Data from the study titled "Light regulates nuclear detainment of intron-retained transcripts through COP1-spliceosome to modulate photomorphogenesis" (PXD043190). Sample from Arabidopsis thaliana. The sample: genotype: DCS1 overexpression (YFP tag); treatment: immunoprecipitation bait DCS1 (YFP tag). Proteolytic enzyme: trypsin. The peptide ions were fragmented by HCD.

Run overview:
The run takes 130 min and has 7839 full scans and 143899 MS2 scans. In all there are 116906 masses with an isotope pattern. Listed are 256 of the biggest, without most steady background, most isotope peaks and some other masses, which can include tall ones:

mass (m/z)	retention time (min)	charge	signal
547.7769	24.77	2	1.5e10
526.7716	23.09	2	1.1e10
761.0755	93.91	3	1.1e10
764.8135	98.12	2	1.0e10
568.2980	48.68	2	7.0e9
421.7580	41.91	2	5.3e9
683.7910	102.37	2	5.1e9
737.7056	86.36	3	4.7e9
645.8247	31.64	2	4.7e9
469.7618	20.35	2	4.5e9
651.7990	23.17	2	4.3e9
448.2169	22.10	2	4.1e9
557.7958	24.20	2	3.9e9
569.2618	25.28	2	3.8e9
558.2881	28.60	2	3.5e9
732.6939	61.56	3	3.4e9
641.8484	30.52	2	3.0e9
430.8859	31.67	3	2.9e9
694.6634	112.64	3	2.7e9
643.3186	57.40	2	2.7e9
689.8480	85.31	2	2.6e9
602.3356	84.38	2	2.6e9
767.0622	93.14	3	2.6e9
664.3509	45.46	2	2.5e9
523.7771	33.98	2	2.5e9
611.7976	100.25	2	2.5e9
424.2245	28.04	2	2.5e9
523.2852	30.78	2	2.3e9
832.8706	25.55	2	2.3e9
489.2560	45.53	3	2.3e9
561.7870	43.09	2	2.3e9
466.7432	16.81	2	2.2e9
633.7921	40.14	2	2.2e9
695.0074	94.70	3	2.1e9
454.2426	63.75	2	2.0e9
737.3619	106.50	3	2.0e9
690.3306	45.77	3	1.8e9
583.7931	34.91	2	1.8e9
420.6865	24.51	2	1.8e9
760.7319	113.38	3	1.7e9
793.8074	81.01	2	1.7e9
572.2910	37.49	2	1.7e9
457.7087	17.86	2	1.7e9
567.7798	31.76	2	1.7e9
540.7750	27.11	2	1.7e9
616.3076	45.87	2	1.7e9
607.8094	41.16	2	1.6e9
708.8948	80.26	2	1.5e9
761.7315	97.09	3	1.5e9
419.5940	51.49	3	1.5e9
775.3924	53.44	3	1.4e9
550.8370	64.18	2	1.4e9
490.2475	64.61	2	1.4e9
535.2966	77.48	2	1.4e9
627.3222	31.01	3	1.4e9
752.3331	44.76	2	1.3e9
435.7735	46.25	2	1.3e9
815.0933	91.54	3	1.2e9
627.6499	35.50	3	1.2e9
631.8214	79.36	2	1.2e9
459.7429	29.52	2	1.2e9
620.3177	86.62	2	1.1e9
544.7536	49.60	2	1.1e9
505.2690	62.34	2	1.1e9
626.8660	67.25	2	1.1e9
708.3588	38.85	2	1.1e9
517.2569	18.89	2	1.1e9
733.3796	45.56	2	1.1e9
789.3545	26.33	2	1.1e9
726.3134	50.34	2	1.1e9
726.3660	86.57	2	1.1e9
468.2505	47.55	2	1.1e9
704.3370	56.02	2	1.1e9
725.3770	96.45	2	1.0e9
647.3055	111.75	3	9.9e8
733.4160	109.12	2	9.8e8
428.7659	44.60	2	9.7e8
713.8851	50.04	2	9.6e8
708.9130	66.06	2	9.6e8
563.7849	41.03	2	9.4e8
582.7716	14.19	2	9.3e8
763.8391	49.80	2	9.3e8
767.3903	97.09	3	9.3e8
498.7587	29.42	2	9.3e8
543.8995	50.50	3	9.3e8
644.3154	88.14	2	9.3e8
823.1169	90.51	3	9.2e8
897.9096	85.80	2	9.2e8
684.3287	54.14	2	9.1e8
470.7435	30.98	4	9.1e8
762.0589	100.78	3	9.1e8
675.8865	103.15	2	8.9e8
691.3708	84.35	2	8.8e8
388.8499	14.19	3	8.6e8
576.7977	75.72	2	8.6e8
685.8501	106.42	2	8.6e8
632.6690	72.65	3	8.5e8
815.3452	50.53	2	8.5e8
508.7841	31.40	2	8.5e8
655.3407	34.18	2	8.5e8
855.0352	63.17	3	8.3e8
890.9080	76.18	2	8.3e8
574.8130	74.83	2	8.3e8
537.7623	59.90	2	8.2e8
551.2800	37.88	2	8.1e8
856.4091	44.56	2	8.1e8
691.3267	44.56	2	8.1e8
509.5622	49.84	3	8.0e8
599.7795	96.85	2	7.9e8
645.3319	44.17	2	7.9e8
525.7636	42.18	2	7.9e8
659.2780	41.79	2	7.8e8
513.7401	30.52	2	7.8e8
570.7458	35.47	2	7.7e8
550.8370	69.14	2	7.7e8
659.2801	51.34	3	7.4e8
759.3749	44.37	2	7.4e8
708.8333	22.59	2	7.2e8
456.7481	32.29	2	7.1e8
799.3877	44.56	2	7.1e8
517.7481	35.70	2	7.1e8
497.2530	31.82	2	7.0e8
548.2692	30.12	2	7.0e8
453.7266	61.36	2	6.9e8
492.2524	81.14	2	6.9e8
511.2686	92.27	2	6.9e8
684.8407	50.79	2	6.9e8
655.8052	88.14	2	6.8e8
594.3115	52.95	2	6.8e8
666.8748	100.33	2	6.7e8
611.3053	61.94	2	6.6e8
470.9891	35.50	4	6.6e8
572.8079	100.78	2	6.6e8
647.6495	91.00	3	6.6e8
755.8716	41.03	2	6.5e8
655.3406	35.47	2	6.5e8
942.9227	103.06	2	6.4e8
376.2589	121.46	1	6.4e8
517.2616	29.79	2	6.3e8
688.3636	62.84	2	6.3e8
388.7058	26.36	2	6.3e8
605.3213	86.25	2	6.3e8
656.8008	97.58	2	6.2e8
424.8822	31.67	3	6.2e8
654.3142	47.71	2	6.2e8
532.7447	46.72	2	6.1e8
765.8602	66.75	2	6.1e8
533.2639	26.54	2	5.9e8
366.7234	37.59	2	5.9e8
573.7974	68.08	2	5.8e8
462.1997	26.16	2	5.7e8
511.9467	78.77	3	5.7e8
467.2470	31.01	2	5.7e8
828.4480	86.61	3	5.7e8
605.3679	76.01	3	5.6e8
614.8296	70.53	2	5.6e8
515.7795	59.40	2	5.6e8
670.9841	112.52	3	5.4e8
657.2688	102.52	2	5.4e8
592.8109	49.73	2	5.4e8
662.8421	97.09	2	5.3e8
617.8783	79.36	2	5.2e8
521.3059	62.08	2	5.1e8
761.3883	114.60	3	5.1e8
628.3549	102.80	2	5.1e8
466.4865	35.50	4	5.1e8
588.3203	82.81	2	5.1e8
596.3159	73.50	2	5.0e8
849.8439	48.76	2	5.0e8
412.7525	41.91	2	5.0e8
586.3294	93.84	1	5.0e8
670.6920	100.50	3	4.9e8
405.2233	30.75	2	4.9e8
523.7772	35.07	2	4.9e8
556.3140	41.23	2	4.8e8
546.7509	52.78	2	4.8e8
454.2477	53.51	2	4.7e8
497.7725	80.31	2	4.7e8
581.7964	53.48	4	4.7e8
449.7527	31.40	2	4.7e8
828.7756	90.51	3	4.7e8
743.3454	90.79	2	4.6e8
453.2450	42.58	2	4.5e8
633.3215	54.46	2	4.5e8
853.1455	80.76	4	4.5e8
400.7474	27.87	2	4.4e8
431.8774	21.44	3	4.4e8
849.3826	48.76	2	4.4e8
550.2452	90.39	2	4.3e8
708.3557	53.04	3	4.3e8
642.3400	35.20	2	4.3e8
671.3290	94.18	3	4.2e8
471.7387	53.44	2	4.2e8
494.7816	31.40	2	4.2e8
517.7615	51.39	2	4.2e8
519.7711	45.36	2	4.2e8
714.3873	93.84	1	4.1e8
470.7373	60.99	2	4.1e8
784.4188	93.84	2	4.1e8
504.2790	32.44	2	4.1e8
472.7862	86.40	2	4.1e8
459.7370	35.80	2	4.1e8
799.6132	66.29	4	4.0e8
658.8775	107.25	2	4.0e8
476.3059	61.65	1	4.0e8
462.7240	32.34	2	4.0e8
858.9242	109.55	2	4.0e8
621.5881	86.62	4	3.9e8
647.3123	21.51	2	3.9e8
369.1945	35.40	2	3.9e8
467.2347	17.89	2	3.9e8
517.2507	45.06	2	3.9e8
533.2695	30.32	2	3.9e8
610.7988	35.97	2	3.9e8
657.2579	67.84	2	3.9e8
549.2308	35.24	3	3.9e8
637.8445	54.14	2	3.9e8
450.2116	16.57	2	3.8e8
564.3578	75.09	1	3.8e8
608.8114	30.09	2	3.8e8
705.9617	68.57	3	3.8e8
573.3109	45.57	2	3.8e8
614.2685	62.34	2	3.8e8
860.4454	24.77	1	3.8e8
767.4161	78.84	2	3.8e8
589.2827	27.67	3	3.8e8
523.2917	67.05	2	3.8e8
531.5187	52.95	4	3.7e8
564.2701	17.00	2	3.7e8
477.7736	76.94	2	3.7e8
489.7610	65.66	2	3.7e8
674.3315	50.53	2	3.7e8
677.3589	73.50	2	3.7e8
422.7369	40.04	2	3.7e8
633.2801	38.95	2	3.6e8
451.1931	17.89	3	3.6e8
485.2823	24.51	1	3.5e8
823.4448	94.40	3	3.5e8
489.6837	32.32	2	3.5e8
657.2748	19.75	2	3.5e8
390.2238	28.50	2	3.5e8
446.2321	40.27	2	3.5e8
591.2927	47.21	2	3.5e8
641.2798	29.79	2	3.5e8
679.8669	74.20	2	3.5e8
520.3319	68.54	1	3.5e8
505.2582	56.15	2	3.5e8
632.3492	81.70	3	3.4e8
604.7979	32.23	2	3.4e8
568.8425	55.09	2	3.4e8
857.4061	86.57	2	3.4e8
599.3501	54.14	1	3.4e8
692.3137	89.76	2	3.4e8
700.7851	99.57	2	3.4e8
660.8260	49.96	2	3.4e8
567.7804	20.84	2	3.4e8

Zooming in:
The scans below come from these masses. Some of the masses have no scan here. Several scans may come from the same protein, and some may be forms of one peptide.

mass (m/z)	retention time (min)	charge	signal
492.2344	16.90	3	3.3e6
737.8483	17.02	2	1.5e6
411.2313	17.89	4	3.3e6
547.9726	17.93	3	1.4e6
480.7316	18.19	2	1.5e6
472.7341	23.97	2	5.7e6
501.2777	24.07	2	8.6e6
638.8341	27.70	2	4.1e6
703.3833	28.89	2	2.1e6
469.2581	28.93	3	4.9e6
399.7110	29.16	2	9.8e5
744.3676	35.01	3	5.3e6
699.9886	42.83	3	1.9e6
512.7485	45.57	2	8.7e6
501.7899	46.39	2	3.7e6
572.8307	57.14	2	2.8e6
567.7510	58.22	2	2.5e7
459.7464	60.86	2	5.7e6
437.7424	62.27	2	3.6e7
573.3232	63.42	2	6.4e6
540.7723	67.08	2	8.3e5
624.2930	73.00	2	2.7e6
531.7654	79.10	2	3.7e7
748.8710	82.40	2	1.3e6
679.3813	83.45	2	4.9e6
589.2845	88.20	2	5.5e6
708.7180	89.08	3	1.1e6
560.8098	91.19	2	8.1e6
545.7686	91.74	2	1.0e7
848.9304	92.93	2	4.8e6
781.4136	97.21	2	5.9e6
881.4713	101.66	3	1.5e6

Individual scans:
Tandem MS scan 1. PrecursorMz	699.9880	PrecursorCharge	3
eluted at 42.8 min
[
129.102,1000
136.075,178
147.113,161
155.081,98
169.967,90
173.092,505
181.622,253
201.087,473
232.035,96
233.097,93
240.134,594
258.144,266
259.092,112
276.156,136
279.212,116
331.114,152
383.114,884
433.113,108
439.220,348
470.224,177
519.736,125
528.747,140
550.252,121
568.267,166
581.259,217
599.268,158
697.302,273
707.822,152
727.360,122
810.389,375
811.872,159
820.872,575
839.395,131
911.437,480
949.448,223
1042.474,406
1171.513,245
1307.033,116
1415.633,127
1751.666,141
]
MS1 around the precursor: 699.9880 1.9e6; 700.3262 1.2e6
Suggested sequence: AEEKPEDKEMTLEEYEK [confident, 99%]
Source protein: RGG repeats nuclear RNA binding protein B (RGGB, O23593)
Assignments:
129.102  y1-H2O
820.872  y13++
173.092  a2
911.437  y7
201.087  b2
1042.474  y8
810.389  y6
439.220  y3
697.302  y5
258.144  y2-H2O
1171.513  y9
949.448  y15++
136.075  Y immonium
470.224  internal KPED
568.267  y4
147.113  y1
811.872  y13-H2O++
599.268  internal PEDKE
707.822  y11++
528.747  b9++
276.156  y2
519.736  b9-H2O++
550.252  y4-H2O
259.092  internal EE
233.097  internal MT

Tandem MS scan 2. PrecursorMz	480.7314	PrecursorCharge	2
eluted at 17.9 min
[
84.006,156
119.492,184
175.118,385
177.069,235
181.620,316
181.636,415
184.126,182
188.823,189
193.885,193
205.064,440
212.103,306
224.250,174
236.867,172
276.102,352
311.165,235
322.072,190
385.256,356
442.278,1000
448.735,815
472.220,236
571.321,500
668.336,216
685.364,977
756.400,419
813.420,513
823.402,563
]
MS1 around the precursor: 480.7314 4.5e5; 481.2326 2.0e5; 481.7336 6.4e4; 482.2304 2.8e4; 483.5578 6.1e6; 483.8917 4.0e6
Suggested sequence: M[+15.9949]GANEGPIR [confident, 99%]
Source protein: Patellin-4 (PATL4, Q94C59)
Assignments:
442.278  y4
685.364  y6
448.735  p-CH4SO++
813.420  y8
571.321  y5
205.064  b2
756.400  y7
175.118  y1
385.256  y3
276.102  b3
212.103  b3-CH4SO
472.220  p-NH3++
177.069  a2
668.336  y6-NH3

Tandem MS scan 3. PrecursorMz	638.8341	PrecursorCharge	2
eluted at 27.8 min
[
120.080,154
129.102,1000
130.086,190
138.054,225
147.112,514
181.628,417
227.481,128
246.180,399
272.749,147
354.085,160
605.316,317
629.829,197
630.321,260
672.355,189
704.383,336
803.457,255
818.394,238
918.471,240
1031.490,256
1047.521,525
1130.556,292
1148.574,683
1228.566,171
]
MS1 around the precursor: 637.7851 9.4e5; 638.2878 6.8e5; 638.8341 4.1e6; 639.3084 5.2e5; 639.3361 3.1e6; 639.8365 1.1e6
Suggested sequence: KTEDVVTEEVK [confident, 99%]
Source protein: Patellin-4 (PATL4, Q94C59)
Assignments:
129.102  y1-H2O
1148.574  y10
1047.521  y9
147.112  y1
246.180  y2
704.383  y6
605.316  y5
1130.556  b10
630.321  p-NH3++
1031.490  b9
803.457  y7
918.471  y8
629.829  p-H2O++
130.086  y1-NH3
672.355  b6

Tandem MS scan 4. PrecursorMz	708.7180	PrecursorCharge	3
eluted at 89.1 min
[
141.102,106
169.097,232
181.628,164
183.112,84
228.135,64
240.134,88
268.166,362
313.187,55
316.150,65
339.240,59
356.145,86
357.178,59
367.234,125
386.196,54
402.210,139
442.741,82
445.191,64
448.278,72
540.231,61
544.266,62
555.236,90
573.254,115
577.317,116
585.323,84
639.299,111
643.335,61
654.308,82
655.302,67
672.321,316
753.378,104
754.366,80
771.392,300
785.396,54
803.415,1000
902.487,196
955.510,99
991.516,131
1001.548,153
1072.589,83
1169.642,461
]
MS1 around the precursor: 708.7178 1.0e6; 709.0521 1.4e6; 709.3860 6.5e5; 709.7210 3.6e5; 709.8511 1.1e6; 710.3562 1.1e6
Suggested sequence: QVESEVVIAPAVVPEETTVK [confident, 99%]
Source protein: Patellin-4 (PATL4, Q94C59)
Assignments:
803.415  y7
1169.642  y11
268.166  internal PAV
672.321  b6
771.392  b7
169.097  internal AP
902.487  y8
1001.548  y9
402.210  y7++
367.234  internal PAVV
577.317  y5
573.254  b5
141.102  internal AP-CO
753.378  b7-H2O
955.510  b9
555.236  b5-H2O
240.134  internal APA
356.145  internal PEE
585.323  y11++
1072.589  y10
442.741  y8-H2O++
654.308  b6-H2O
754.366  b7-NH3
448.278  y4
655.302  b6-NH3
316.150  internal VES
228.135  b2
445.191  internal VESE
357.178  b3
785.396  y7-H2O

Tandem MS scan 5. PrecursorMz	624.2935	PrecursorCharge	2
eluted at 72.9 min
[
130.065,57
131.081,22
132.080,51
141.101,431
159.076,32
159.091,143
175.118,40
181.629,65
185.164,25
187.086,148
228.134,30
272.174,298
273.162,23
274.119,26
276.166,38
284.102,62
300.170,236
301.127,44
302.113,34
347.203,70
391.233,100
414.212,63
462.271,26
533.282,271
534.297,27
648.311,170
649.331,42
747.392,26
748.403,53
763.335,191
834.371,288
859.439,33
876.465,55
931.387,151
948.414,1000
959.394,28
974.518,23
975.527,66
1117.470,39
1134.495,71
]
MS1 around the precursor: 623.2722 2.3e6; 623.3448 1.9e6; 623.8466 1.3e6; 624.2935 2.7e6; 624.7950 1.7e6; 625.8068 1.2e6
Suggested sequence: LWNADDWATR [probable, 95%]
Source protein: Xyloglucan endotransglucosylase/hydrolase protein 4 (XTH4, Q39099) (or a close relative)
Assignments:
948.414  y8
272.174  a2
834.371  y7
533.282  y4
300.170  b2
763.335  y6
648.311  y5
931.387  y8-NH3
159.091  W immonium
1134.495  y9
347.203  y3
414.212  b3
301.127  internal WN
175.118  y1
1117.470  y9-NH3
276.166  y2
302.113  internal DW
274.119  internal DW-CO

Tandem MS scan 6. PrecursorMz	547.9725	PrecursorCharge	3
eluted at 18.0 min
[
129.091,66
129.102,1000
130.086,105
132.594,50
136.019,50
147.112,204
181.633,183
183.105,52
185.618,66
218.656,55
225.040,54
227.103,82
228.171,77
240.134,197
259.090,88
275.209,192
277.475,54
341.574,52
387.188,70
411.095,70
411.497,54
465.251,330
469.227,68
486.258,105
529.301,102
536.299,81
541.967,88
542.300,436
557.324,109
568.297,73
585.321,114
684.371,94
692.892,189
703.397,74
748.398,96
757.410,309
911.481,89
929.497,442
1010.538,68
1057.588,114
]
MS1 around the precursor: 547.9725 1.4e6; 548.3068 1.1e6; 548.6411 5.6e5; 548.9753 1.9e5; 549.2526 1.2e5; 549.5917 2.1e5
Suggested sequence: KEEVVKPEAEVEKK [confident, 99%]
Source protein: Patellin-4 (PATL4, Q94C59)
Assignments:
129.102  y1-H2O
929.497  y8
542.300  p-NH3+++
465.251  y8++
757.410  y13++
147.112  y1
240.134  b2-H2O
275.209  y2
692.892  y12++
585.321  b5
1057.588  y9
130.086  y1-NH3
486.258  b4
529.301  y9++
748.398  b13++
684.371  y12-NH3++
911.481  y8-H2O
541.967  p-H2O+++
227.103  internal PE
228.171  internal VK
703.397  y6
568.297  b5-NH3
387.188  b3
469.227  b4-NH3
1010.538  b9

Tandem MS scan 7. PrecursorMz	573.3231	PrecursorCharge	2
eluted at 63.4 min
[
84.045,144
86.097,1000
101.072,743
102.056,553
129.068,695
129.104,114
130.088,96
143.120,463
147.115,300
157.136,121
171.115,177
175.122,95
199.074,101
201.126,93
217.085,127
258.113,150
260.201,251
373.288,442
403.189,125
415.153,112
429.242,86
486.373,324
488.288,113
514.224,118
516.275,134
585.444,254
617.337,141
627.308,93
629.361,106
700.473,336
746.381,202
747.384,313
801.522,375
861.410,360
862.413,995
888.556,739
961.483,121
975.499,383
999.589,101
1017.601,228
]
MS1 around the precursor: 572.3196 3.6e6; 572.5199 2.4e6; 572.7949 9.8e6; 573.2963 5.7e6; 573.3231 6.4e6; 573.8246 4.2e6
Suggested sequence: GAESTDVILLK [confident, 99%]
Source protein: Patellin-4 (PATL4, Q94C59)
Assignments:
86.097  L/I immonium
101.072  a2
888.556  y8
129.068  b2
102.056  E immonium
373.288  y3
801.522  y7
700.473  y6
486.373  y4
147.115  y1
585.444  y5
260.201  y2
1017.601  y9
258.113  b3
84.045  E-H2O immonium
217.085  internal ES
403.189  internal STDV
129.104  y1-H2O
999.589  y9-H2O
199.074  internal ES-H2O
130.088  y1-NH3
429.242  internal TDVI
Likely also present: GLIDEEELAR [z=2] - b2 171.115, y1 175.122, y4 488.288, y5 617.337, y6 746.381, y7 861.410

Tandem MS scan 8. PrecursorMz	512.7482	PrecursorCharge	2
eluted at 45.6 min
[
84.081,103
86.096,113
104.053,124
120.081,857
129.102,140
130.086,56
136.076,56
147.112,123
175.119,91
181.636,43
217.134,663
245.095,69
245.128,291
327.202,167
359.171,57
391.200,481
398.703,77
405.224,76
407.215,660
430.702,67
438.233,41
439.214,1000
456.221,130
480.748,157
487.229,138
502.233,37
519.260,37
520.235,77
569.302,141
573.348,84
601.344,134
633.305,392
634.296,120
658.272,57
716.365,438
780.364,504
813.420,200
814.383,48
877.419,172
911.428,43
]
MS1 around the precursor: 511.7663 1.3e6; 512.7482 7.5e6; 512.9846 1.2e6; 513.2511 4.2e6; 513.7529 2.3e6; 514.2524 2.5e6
Suggested sequence: FPFNQPM[+15.9949]K [confident, 99%]
Source protein: Xyloglucan endotransglucosylase/hydrolase protein 4 (XTH4, Q39099) (or a close relative)
Assignments:
439.214  y7++
120.081  F immonium
217.134  a2
407.215  y7-CH4SO++
780.364  y6
391.200  y3
633.305  y5
245.128  b2
813.420  y7-CH4SO
877.419  y7
327.202  y3-CH4SO
480.748  p-CH4SO++
569.302  y5-CH4SO
129.102  y1-H2O
487.229  internal PFNQ
104.053  M immonium
147.112  y1
634.296  b5
84.081  K-NH3 immonium
245.095  internal PM[+15.9949]
430.702  y7-NH3++
359.171  internal PFN
130.086  y1-NH3
814.383  b7-CH4SO
502.233  y4-NH3
519.260  y4

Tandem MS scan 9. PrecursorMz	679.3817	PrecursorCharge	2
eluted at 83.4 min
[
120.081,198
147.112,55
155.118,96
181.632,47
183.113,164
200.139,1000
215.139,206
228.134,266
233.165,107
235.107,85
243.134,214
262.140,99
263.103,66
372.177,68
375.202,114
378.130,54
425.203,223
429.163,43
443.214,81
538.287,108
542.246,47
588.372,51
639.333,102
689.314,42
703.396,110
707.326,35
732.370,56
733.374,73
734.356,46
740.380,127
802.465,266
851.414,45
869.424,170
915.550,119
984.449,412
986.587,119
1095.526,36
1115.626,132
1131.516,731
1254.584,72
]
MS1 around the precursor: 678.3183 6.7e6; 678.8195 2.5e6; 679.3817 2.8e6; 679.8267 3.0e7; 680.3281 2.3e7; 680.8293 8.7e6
Suggested sequence: LEEAIVDNTLLK [confident, 99%]
Source protein: Patellin-4 (PATL4, Q94C59)
Assignments:
802.465  y7
425.203  b4-H2O
243.134  b2
215.139  a2
1115.626  y10
915.550  y8
986.587  y9
703.396  y6
538.287  b5-H2O
443.214  b4
372.177  b3
147.112  y1
588.372  y5
Likely also present: NLFDETTLYDK [z=2] - b2 228.134, y2 262.140, b3 375.202, y5 639.333, y6 740.380, y7 869.424, y8 984.449, y9 1131.516

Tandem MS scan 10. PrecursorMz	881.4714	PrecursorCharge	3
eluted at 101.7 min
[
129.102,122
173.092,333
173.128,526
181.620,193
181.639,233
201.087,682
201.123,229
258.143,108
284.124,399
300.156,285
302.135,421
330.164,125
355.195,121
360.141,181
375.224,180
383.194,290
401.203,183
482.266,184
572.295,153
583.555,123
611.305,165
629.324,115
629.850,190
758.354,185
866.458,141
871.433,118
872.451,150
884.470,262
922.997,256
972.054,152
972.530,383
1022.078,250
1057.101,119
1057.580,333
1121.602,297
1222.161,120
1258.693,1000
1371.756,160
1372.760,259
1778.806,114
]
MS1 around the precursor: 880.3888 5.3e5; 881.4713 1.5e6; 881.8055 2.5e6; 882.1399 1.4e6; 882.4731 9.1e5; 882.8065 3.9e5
Suggested sequence: AETVEAVVTEEIIPKEEVTTVVEK [probable, 90%]
Source protein: Patellin-4 (PATL4, Q94C59)
Assignments:
1258.693  y11
201.087  b2
173.128  internal TV-CO
302.135  b3
284.124  b3-H2O
173.092  a2
1121.602  y20++
383.194  b4-H2O
300.156  internal VEA
1372.760  y12 iso1
201.123  internal TV
629.850  y11++
401.203  b4
360.141  internal TEE
375.224  y3
1371.756  y12
330.164  internal ETV
129.102  y1-H2O
355.195  internal PKE
1057.101  y19++
258.143  y2-H2O

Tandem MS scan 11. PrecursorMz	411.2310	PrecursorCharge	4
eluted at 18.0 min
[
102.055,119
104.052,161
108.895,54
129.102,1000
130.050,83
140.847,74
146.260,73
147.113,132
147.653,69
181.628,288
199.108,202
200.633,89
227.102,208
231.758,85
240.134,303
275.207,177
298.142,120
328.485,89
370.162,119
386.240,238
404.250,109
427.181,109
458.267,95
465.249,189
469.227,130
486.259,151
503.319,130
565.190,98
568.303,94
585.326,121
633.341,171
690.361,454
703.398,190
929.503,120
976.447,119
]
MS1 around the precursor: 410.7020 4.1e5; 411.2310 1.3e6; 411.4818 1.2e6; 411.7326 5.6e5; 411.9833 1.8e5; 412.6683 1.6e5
The same neutral mass as scan 6, in a different charge state and at about the same time. The peaks in common include scan 6's b4, b5, y1, y2, y6, y8 and y8++.
Suggested sequence: KEEVVKPEAEVEKK [confident, 99%]
Source protein: Patellin-4 (PATL4, Q94C59)
Assignments:
129.102  y1-H2O
240.134  b2-H2O
386.240  y3-H2O
703.398  y6
465.249  y8++
275.207  y2
486.259  b4
147.113  y1
469.227  b4-NH3
503.319  y4
585.326  b5
298.142  internal PEA
929.503  y8
370.162  b3-NH3
102.055  E immonium
427.181  internal PEAE
404.250  y3
568.303  b5-NH3

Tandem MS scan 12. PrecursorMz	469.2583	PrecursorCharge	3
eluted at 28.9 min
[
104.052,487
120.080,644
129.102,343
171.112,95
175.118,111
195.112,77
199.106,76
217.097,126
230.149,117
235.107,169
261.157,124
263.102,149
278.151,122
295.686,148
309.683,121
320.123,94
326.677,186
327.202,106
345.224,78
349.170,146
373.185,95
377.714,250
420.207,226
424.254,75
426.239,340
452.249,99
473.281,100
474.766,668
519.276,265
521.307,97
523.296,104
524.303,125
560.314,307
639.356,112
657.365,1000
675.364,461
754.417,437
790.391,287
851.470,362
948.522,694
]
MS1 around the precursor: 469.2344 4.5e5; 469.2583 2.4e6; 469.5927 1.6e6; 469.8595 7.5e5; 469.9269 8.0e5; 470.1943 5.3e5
Suggested sequence: MPTKPPPPSQAVR [confident, 99%]
Source protein: RGG repeats nuclear RNA binding protein B (RGGB, O23593)
Assignments:
657.365  y6
948.522  y9
474.766  y9++
104.052  M immonium
754.417  y7
851.470  y8
426.239  y8++
560.314  y5
377.714  y7++
326.677  b6++
278.151  b5++
230.149  internal TK
639.356  y6-H2O
175.118  y1
327.202  internal PTK
473.281  y4
521.307  internal PTKPP
171.112  internal AV
345.224  y3
195.112  internal PP
199.106  internal PT
424.254  internal PTKP

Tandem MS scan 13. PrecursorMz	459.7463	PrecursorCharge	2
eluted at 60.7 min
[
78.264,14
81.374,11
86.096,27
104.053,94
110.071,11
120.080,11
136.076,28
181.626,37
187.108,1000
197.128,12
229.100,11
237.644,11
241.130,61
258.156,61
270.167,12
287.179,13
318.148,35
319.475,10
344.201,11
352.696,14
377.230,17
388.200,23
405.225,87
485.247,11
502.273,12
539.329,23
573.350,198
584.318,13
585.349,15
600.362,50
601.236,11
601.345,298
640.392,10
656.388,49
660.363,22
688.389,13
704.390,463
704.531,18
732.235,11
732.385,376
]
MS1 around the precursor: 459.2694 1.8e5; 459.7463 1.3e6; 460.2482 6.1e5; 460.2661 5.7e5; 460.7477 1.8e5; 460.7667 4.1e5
Suggested sequence: TRFPVMPA [confident, 98%]
Source protein: Xyloglucan endotransglucosylase/hydrolase protein 4 (XTH4, Q39099)
Assignments:
187.108  y2
704.390  a6
732.385  b6
601.345  b5
573.350  a5
104.053  M immonium
405.225  b3
241.130  b2-NH3
258.156  b2
318.148  y3
388.200  b3-NH3
377.230  a3
584.318  b5-NH3
197.128  internal PV
502.273  b4
485.247  b4-NH3
120.080  F immonium
229.100  internal MP

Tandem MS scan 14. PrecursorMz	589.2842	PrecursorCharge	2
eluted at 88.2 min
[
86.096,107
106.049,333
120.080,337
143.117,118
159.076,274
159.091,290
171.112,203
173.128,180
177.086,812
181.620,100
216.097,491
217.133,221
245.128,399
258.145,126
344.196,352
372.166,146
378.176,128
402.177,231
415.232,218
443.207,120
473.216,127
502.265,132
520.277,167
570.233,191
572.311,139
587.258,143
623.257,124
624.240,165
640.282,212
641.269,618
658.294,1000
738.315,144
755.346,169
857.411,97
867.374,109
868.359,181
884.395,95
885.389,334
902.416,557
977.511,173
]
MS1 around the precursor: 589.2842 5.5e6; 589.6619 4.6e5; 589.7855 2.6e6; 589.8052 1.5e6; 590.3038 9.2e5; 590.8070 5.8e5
Suggested sequence: TNWANAPFVAS [confident, 99%]
Source protein: Xyloglucan endotransglucosylase/hydrolase protein 4 (XTH4, Q39099)
Assignments:
658.294  b6
177.086  y2
641.269  b6-NH3
902.416  b8
216.097  b2
245.128  internal PF
344.196  internal PFV
120.080  F immonium
885.389  b8-NH3
106.049  y1
159.091  W immonium
159.076  y2-H2O
402.177  b3
217.133  internal PF-CO
415.232  internal APFV
640.282  b6-H2O
171.112  internal VA
570.233  b5-NH3
755.346  b7
520.277  y5
372.166  internal NWA
738.315  b7-NH3
587.258  b5
502.265  y5-H2O
473.216  b4
258.145  y3-H2O
443.207  internal WANA
143.117  internal VA-CO
884.395  b8-H2O

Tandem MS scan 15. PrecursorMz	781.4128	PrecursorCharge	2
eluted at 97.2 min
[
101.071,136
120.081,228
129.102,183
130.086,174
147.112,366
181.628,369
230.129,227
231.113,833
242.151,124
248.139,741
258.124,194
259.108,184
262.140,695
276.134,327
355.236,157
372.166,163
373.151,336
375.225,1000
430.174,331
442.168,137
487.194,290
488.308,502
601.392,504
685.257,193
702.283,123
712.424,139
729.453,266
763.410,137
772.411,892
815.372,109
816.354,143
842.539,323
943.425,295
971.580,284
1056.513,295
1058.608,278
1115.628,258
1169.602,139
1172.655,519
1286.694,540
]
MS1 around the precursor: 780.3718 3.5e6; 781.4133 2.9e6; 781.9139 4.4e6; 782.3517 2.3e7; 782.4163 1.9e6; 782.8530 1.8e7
Suggested sequence: QFNGGSELQLILDK [confident, 99%]
Source protein: Xyloglucan endotransglucosylase/hydrolase protein 4 (XTH4, Q39099)
Assignments:
375.225  y3
772.411  p-H2O++
248.139  a2
262.140  y2
1286.694  y12
1172.655  y11
601.392  y5
488.308  y4
147.112  y1
373.151  b3-NH3
430.174  b4-NH3
276.134  b2
842.539  y7
943.425  b9-H2O
1056.513  b10-H2O
487.194  b5-NH3
971.580  y8
1058.608  y9
729.453  y6
1115.628  y10
120.081  F immonium
258.124  b2-H2O
259.108  b2-NH3
129.102  y1-H2O
130.086  y1-NH3
372.166  b3-H2O
355.236  internal LQL
816.354  b8-NH3
712.424  y6-NH3
1169.602  b11-H2O
101.071  a1
242.151  internal LQ
702.283  b7-H2O
815.372  b8-H2O

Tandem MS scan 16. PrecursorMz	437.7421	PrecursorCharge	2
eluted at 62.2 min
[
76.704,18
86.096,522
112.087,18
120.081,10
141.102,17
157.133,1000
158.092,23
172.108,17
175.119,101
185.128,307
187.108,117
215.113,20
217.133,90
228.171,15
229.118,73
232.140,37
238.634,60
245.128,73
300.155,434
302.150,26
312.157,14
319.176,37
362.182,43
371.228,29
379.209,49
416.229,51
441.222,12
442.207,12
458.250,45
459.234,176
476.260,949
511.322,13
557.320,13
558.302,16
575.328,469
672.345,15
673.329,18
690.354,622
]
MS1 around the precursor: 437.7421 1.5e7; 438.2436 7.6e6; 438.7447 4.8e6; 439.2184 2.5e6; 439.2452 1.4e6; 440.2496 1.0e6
Suggested sequence: AIDVPFGR [confident, 99%]
Source protein: Xyloglucan endotransglucosylase/hydrolase protein 4 (XTH4, Q39099)
Assignments:
157.133  a2
476.260  y4
690.354  y6
86.096  L/I immonium
575.328  y5
300.155  b3
185.128  b2
459.234  y4-NH3
175.119  y1
217.133  internal PF-CO
229.118  internal ID
245.128  internal PF
238.634  y4++
379.209  y3
458.250  y4-H2O
362.182  y3-NH3
232.140  y2
302.150  internal PFG
158.092  y1-NH3
215.113  y2-NH3
673.329  y6-NH3
112.087  R-NH3 immonium
558.302  y5-NH3
672.345  y6-H2O
312.157  internal DVP
120.081  F immonium

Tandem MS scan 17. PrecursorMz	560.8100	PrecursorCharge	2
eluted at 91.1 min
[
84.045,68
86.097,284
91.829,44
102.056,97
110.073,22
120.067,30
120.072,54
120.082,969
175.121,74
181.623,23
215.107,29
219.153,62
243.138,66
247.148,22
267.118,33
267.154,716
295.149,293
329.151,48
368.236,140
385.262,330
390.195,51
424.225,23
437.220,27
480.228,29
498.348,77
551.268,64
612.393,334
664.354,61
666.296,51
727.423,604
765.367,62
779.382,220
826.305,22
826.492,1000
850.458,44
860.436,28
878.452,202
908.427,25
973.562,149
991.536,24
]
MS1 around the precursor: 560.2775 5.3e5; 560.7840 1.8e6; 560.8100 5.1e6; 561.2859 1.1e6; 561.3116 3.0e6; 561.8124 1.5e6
Suggested sequence: FFVDNIPIR [confident, 99%]
Source protein: Xyloglucan endotransglucosylase/hydrolase protein 4 (XTH4, Q39099)
Assignments:
826.492  y7
120.082  F immonium
267.154  a2
727.423  y6
612.393  y5
385.262  y3
295.149  b2
86.097  L/I immonium
973.562  y8
368.236  y3-NH3
498.348  y4
175.121  y1
219.153  internal FV-CO
329.151  internal VDN
215.107  internal VD
247.148  internal FV

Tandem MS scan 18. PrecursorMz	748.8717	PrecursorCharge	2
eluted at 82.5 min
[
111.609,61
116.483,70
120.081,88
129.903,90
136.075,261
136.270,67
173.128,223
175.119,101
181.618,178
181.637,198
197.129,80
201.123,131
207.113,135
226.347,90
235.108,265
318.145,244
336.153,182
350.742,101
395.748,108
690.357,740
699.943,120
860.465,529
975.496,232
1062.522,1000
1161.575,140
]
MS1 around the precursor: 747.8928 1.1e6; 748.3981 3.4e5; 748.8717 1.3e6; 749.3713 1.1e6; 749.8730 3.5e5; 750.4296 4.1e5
Suggested sequence: YATVSDGLPVGFDR [confident, 99%]
Source protein: UDP-glycosyltransferase 86A2 (UGT86A2, Q9ZUV0)
Assignments:
1062.522  y10
690.357  y6
860.465  y8
235.108  b2
136.075  Y immonium
318.145  b3-H2O
975.496  y9
173.128  internal TV-CO
336.153  b3
207.113  a2
201.123  internal TV
175.119  y1
120.081  F immonium
197.129  internal PV

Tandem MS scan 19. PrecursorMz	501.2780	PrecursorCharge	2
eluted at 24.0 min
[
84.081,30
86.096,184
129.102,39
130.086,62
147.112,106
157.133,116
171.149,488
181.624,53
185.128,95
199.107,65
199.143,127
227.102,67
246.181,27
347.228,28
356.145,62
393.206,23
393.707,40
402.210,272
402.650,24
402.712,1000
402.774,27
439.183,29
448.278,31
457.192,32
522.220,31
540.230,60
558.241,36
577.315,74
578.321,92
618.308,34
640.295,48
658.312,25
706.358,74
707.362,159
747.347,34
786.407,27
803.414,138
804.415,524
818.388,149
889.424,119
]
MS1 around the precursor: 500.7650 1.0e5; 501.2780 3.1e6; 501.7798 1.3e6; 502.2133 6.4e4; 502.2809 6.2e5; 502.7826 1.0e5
Against scan 4, the neutral mass is about 1122.59 Da lighter. Shared peaks include scan 4's y4, y5, y7 and y7++.
Suggested sequence: VVPEETTVK [confident, 99%]
Source protein: Patellin-4 (PATL4, Q94C59)
Assignments:
171.149  a2
402.210  y7++
803.414  y7
199.143  b2
147.112  y1
577.315  y5
706.358  y6
130.086  y1-NH3
356.145  internal PEE
129.102  y1-H2O
558.241  internal PEETT
457.192  internal PEET
448.278  y4
84.081  K-NH3 immonium
347.228  y3
246.181  y2
393.206  y7-H2O++

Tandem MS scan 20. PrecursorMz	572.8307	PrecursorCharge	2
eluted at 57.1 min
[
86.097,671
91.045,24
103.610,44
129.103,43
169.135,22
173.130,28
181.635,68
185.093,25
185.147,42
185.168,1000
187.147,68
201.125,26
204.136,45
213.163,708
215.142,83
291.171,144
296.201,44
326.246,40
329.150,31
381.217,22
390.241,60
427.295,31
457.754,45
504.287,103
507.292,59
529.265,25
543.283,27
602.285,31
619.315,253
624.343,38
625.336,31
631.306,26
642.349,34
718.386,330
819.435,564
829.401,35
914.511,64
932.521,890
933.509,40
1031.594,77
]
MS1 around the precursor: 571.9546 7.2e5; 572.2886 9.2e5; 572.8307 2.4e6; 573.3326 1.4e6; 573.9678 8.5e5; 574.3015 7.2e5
Suggested sequence: IVLTVDNVSGK [confident, 99%]
Source protein: Patellin-4 (PATL4, Q94C59)
Assignments:
185.168  a2
932.521  y9
213.163  b2
86.097  L/I immonium
819.435  y8
718.386  y7
619.315  y6
291.171  y3
504.287  y5
215.142  internal LT
1031.594  y10
187.147  internal LT-CO
914.511  y9-H2O
390.241  y4
507.292  y10-H2O++
457.754  y9-H2O++
204.136  y2
129.103  y1-H2O
326.246  b3
329.150  internal VDN
602.285  y6-NH3
427.295  b4
173.130  internal TV-CO
201.125  internal TV

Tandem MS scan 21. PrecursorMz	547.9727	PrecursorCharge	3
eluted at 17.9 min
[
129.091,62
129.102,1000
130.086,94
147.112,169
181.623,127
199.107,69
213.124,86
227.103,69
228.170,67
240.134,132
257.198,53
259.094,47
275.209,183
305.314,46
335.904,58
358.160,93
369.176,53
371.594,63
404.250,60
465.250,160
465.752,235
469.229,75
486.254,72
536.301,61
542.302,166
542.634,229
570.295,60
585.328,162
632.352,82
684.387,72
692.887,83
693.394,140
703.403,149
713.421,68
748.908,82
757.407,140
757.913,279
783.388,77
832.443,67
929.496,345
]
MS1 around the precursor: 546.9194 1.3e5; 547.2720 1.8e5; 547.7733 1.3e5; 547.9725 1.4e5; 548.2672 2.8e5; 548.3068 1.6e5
Same precursor as scan 6 and at about the same time. Shared peaks include that scan's b5, y1, y2, y6, y8, y8++, y12++ and y13++.
Suggested sequence: KEEVVKPEAEVEKK [confident, 99%]
Source protein: Patellin-4 (PATL4, Q94C59)
Assignments:
129.102  y1-H2O
929.496  y8
542.634  p-NH3+++ iso1
275.209  y2
147.112  y1
542.302  p-NH3+++
585.328  b5
465.250  y8++
703.403  y6
757.407  y13++
240.134  b2-H2O
130.086  y1-NH3
358.160  internal EEV
692.887  y12++
632.352  y5
748.908  y13-NH3++
469.229  b4-NH3
486.254  b4
684.387  y12-NH3++
199.107  internal PE-CO
227.103  internal PE
713.421  b6
832.443  y7
228.170  internal VK
570.295  b10++
404.250  y3
369.176  b3-H2O
257.198  y2-H2O
259.094  internal EE

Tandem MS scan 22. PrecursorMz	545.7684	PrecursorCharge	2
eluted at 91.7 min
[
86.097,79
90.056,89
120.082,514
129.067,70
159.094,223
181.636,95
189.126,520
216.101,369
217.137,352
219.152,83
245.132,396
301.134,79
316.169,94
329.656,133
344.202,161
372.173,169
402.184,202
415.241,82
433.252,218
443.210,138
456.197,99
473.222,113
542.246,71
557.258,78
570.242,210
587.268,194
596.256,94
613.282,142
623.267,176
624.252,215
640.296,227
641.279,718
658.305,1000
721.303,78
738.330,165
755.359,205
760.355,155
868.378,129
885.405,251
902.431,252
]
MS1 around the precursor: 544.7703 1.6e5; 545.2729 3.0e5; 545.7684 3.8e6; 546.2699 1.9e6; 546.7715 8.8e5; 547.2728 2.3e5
Relative to scan 14, the neutral mass is about 87.03 Da lighter. Recurring here: scan 14's b2, b3, b4, b5, b6, b7 and b8. Shifted by that mass: that scan's y2 to 90.056 (y1 here), y5 to 433.252 (y4 here).
Suggested sequence: TNWANAPFVA [confident, 99%]
Source protein: Xyloglucan endotransglucosylase/hydrolase protein 4 (XTH4, Q39099)
Assignments:
658.305  b6
641.279  b6-NH3
189.126  y2
120.082  F immonium
245.132  internal PF
216.101  b2
217.137  internal PF-CO
902.431  b8
885.405  b8-NH3
640.296  b6-H2O
159.094  W immonium
433.252  y4
570.242  b5-NH3
755.359  b7
402.184  b3
587.268  b5
372.173  internal NWA
738.330  b7-NH3
344.202  internal PFV
443.210  internal WANA
473.222  b4
456.197  b4-NH3
316.169  internal APF
90.056  y1
415.241  y4-H2O
301.134  internal NW

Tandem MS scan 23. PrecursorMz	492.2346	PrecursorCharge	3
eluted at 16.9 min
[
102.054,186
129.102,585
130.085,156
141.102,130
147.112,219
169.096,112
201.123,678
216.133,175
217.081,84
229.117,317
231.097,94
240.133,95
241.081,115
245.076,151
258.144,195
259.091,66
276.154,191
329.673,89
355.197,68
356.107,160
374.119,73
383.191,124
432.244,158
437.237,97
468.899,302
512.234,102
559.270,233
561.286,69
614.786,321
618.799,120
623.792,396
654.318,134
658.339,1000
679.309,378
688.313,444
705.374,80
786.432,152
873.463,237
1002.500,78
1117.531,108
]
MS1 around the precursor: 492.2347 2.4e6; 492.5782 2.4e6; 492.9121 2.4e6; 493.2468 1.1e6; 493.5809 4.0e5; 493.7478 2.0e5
Suggested sequence: VEEDESKPEGVEK [confident, 99%]
Source protein: Patellin-4 (PATL4, Q94C59)
Assignments:
658.339  y6
201.123  a2
129.102  y1-H2O
688.313  y12++
623.792  y11++
679.309  y12-H2O++
614.786  y11-H2O++
229.117  b2
873.463  y8
559.270  y10++
147.112  y1
258.144  y2-H2O
276.154  y2
102.054  E immonium
216.133  internal SK
356.107  internal EED-H2O
432.244  y4
130.085  y1-NH3
786.432  y7
245.076  internal ED
383.191  internal PEGV
241.081  internal EE-H2O
1117.531  y10
512.234  internal PEGVE
437.237  y8++
231.097  internal EE-CO
329.673  y6++
217.081  internal ES
1002.500  y9
374.119  internal EED
561.286  y5
355.197  internal KPE
259.091  internal EE

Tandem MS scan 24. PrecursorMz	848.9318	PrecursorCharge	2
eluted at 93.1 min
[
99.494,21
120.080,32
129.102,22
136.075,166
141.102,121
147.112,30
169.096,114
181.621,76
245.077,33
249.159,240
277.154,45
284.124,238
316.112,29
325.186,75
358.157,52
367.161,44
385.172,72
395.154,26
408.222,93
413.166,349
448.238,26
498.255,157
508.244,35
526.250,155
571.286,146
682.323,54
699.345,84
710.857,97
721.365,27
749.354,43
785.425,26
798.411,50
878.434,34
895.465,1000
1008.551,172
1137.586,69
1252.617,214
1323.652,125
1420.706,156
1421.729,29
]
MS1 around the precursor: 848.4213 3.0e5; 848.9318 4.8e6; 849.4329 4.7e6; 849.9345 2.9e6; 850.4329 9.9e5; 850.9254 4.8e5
Suggested sequence: YIPADELPVQYGGFK [confident, 99%]
Source protein: Patellin-4 (PATL4, Q94C59)
Assignments:
895.465  y8
413.166  internal PADE
249.159  a2
284.124  internal PAD
1252.617  y11
1008.551  y9
136.075  Y immonium
1420.706  y13
526.250  internal PADEL
571.286  y5
1323.652  y12
141.102  internal PA-CO
169.096  internal PA
710.857  y13++
408.222  y4
699.345  y6
325.186  internal PVQ
1137.586  y10
682.323  y6-NH3
358.157  internal DEL
798.411  y7
277.154  b2
878.434  y8-NH3
245.077  internal DE
120.080  F immonium
147.112  y1
316.112  internal ADE
448.238  y8++
129.102  y1-H2O

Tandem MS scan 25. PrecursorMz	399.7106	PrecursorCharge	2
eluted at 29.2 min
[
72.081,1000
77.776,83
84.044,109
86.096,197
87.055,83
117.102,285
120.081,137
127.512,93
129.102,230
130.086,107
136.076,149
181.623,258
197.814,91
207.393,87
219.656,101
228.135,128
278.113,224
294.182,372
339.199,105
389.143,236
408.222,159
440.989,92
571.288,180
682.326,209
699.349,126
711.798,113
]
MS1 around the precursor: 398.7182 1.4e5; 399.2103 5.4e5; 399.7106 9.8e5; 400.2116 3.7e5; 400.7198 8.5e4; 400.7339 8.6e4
Against scan 24, the neutral mass is about 898.44 Da lighter. Recurring here: scan 24's y4, y5 and y6.
Suggested sequence: VQYGGFK [confident, 98%]
Source protein: Patellin-4 (PATL4, Q94C59)
Assignments:
72.081  V immonium
294.182  y2
129.102  y1-H2O
278.113  internal YGG
682.326  y6-NH3
571.288  y5
408.222  y4
136.076  Y immonium
120.081  F immonium
228.135  b2
699.349  y6
84.044  Q-NH3 immonium
130.086  y1-NH3

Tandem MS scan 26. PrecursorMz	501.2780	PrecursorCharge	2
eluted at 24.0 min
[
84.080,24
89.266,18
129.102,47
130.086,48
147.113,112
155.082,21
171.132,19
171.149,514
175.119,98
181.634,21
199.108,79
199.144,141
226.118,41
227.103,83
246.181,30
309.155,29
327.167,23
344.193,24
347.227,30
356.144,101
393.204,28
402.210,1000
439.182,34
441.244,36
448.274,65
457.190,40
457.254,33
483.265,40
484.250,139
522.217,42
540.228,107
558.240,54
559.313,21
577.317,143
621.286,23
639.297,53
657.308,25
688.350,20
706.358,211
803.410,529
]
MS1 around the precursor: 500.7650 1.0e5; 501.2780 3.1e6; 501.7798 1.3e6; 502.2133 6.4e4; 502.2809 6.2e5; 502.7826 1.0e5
Same precursor as scan 19 and at about the same time. The peaks in common include that scan's y1, y2, y3, y4, y5, y6, y7 and y7++.
Suggested sequence: VVPEETTVK [confident, 99%]
Source protein: Patellin-4 (PATL4, Q94C59)
Assignments:
402.210  y7++
803.410  y7
171.149  a2
706.358  y6
577.317  y5
199.144  b2
147.113  y1
356.144  internal PEE
227.103  internal PE
199.108  internal PE-CO
448.274  y4
558.240  internal PEETT
130.086  y1-NH3
129.102  y1-H2O
457.190  internal PEET
347.227  y3
246.181  y2
393.204  y7-H2O++
657.308  internal PEETTV
84.080  K-NH3 immonium
559.313  y5-H2O
688.350  y6-H2O

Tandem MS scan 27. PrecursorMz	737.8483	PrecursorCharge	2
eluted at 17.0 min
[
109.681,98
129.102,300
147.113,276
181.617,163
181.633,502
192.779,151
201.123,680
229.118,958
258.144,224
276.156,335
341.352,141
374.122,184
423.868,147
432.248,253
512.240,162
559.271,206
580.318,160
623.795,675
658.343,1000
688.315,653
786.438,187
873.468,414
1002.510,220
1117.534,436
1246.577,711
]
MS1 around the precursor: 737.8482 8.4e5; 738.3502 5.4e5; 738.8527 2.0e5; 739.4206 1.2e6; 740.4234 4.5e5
Same neutral mass as scan 23, in a different charge state and at about the same time. Shared peaks include scan 23's y6, y7, y8, y9, y10, y10++, y11++ and y12++.
Suggested sequence: VEEDESKPEGVEK [confident, 99%]
Source protein: Patellin-4 (PATL4, Q94C59)
Assignments:
658.343  y6
229.118  b2
1246.577  y11
201.123  a2
623.795  y11++
688.315  y12++
1117.534  y10
873.468  y8
276.156  y2
129.102  y1-H2O
147.113  y1
432.248  y4
258.144  y2-H2O
1002.510  y9
559.271  y10++
786.438  y7
374.122  internal EED

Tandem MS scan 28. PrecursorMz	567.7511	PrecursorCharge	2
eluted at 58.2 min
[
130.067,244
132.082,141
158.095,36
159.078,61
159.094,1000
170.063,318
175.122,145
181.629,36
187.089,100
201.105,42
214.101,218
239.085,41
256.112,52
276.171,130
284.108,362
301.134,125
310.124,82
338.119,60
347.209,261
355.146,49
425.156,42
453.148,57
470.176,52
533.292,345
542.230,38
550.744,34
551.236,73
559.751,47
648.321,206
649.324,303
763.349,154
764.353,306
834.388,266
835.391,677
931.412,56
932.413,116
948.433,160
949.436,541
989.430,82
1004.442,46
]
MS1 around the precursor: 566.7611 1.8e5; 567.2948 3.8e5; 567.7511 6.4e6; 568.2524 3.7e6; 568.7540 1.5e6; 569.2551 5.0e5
Against scan 5, the neutral mass is about 113.08 Da lighter. Recurring here: scan 5's y1, y2, y3, y4, y5, y6, y7 and y8. Moved by the same mass: that scan's b3 to 301.134 (b2 here).
Suggested sequence: WNADDWATR [confident, 99%]
Source protein: Xyloglucan endotransglucosylase/hydrolase protein 4 (XTH4, Q39099) (or a close relative)
Assignments:
159.094  W immonium
284.108  b2-NH3
533.292  y4
834.388  y7
347.209  y3
648.321  y5
948.433  y8
763.349  y6
175.122  y1
276.171  y2
301.134  b2
931.412  y8-NH3
470.176  b4-NH3
355.146  b3-NH3
158.095  y1-NH3

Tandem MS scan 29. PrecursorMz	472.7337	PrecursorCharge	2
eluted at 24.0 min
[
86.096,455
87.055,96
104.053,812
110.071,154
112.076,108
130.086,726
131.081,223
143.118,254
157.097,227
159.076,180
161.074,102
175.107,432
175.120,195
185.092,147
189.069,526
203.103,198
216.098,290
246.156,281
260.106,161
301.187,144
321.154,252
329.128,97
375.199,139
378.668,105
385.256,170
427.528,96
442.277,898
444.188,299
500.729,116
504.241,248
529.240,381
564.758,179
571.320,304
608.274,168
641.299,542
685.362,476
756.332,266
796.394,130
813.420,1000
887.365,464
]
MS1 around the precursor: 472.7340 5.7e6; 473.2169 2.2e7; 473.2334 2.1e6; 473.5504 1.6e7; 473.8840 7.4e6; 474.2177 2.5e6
Relative to scan 2, this peptide measures about 16.00 Da lighter. The peaks in common include that scan's y1, y3, y4, y5, y6 and y8. Shifted by that mass: that scan's b2 to 189.069, b3 to 260.106.
Suggested sequence: MGANEGPIR [confident, 99%]
Source protein: Patellin-4 (PATL4, Q94C59)
Assignments:
813.420  y8
442.277  y4
104.053  M immonium
189.069  b2
685.362  y6
86.096  L/I immonium
571.320  y5
175.120  y1
385.256  y3
260.106  b3
796.394  y8-NH3
161.074  a2
87.055  N immonium

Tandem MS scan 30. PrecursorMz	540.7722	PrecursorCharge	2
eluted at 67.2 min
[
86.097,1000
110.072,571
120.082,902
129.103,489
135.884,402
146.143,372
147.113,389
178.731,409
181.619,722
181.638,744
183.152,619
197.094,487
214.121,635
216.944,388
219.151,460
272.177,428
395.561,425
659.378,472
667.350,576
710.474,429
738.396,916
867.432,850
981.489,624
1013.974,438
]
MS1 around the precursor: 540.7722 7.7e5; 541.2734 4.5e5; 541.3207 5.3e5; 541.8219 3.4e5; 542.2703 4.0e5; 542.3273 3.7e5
Suggested sequence: VNEAFEMLK [confident, 99%]
Source protein: Patellin-4 (PATL4, Q94C59)
Assignments:
86.097  L/I immonium
738.396  y6
120.082  F immonium
867.432  y7
214.121  b2
981.489  y8
667.350  y5
129.103  y1-H2O
197.094  b2-NH3
147.113  y1

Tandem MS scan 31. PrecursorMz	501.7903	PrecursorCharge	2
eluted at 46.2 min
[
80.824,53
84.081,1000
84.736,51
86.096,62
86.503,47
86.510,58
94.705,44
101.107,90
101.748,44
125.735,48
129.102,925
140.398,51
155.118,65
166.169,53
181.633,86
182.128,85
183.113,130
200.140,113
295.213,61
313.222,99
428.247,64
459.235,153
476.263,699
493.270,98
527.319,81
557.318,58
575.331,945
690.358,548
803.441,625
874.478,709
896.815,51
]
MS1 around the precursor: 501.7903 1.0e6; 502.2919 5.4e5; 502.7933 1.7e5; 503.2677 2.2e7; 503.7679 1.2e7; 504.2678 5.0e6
Compared with scan 16, this peptide measures about 128.10 Da heavier. Recurring here: scan 16's y4, y5 and y6. Shifted by that mass: scan 16's b2 to 313.222 (b3 here), b3 to 428.247 (b4 here).
Suggested sequence: KAIDVPFGR [confident, 99%]
Source protein: Xyloglucan endotransglucosylase/hydrolase protein 4 (XTH4, Q39099)
Assignments:
84.081  K-NH3 immonium
575.331  y5
874.478  y8
476.263  y4
803.441  y7
690.358  y6
459.235  y4-NH3
183.113  b2-NH3
200.140  b2
313.222  b3
101.107  a1
182.128  b2-H2O
527.319  b5
428.247  b4
86.096  L/I immonium
295.213  b3-H2O

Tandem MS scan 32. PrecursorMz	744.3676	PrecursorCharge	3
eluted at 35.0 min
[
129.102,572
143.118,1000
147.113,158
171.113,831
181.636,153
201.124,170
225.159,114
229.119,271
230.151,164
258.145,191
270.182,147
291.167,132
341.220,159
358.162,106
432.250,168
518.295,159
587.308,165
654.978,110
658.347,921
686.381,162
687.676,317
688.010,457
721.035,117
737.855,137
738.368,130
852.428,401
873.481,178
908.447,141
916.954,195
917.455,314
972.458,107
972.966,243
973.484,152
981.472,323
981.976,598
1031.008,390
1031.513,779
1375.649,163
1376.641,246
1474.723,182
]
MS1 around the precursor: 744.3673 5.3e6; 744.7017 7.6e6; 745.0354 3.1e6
Relative to scan 27, this peptide measures about 756.40 Da heavier. Recurring here: scan 27's y1, y4, y6 and y8.
Suggested sequence: AVVEETKVEEDESKPEGVEK [confident, 99%]
Source protein: Patellin-4 (PATL4, Q94C59)
Assignments:
143.118  a2
658.347  y6
171.113  b2
1031.513  y18++ iso1
981.976  y17++ iso1
129.102  y1-H2O
688.010  y18+++ iso1
852.428  y15++
1031.008  y18++
981.472  y17++
687.676  y18+++
917.455  y16++ iso1
229.119  internal VE
1376.641  y12 iso1
972.966  y17-NH3++
916.954  y16++
258.145  y2-H2O
1474.723  y13
873.481  y8
201.124  internal VE-CO
432.250  y4
230.151  internal TK
1375.649  y12
147.113  y1
270.182  b3
908.447  y16-NH3++
737.855  y13++
738.368  p-H2O+++
972.458  y17-H2O++
358.162  internal VEE

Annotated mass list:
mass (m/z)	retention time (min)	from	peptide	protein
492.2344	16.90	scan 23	VEEDESKPEGVEK	PATL4
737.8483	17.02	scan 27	VEEDESKPEGVEK	PATL4
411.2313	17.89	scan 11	KEEVVKPEAEVEKK	PATL4
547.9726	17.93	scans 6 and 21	KEEVVKPEAEVEKK	PATL4
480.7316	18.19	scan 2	M[+15.9949]GANEGPIR	PATL4
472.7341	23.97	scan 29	MGANEGPIR	PATL4
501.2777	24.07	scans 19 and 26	VVPEETTVK	PATL4
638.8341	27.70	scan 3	KTEDVVTEEVK	PATL4
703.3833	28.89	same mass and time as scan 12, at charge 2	MPTKPPPPSQAVR	RGGB
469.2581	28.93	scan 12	MPTKPPPPSQAVR	RGGB
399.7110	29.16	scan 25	VQYGGFK	PATL4
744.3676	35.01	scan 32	AVVEETKVEEDESKPEGVEK	PATL4
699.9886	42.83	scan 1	AEEKPEDKEMTLEEYEK	RGGB
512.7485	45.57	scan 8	FPFNQPM[+15.9949]K	XTH4 (or a close relative)
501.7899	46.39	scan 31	KAIDVPFGR	XTH4
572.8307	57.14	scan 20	IVLTVDNVSGK	PATL4
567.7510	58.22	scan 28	WNADDWATR	XTH4 (or a close relative)
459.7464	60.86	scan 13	TRFPVMPA	XTH4
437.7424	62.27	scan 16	AIDVPFGR	XTH4
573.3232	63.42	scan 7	GAESTDVILLK	PATL4
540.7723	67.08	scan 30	VNEAFEMLK	PATL4
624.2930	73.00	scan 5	LWNADDWATR	XTH4 (or a close relative)
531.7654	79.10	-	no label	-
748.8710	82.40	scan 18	YATVSDGLPVGFDR	UGT86A2
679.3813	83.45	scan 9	LEEAIVDNTLLK	PATL4
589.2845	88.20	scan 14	TNWANAPFVAS	XTH4
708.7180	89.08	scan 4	QVESEVVIAPAVVPEETTVK	PATL4
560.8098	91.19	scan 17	FFVDNIPIR	XTH4
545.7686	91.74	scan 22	TNWANAPFVA	XTH4
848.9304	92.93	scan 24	YIPADELPVQYGGFK	PATL4
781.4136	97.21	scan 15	QFNGGSELQLILDK	XTH4
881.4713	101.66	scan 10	AETVEAVVTEEIIPKEEVTTVVEK	PATL4

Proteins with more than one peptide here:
- Scans 1 and 12: 2 peptides of RGG repeats nuclear RNA binding protein B (RGGB, O23593). These scans cover residues 40-52 and 207-223 of its 360 residues.
- Scans 2, 3, 4, 6, 7, 9, 10, 11, 19, 20, 21, 23, 24, 25, 26, 27, 29, 30 and 32: 14 peptides of Patellin-4 (PATL4, Q94C59). These scans cover residues 11-50, 79-90, 103-116, 142-165, 176-186, 215-225, 234-242, 410-424, 495-503 and 514-524 of its 540 residues.
- Scans 5, 8, 13, 14, 15, 16, 17, 22, 28 and 31: 10 peptides of Xyloglucan endotransglucosylase/hydrolase protein 4 (XTH4, Q39099). These scans cover residues 29-37, 50-63, 165-173, 185-192, 197-206, 212-222 and 281-288 of its 296 residues. 3 of the peptides could also come from a close relative.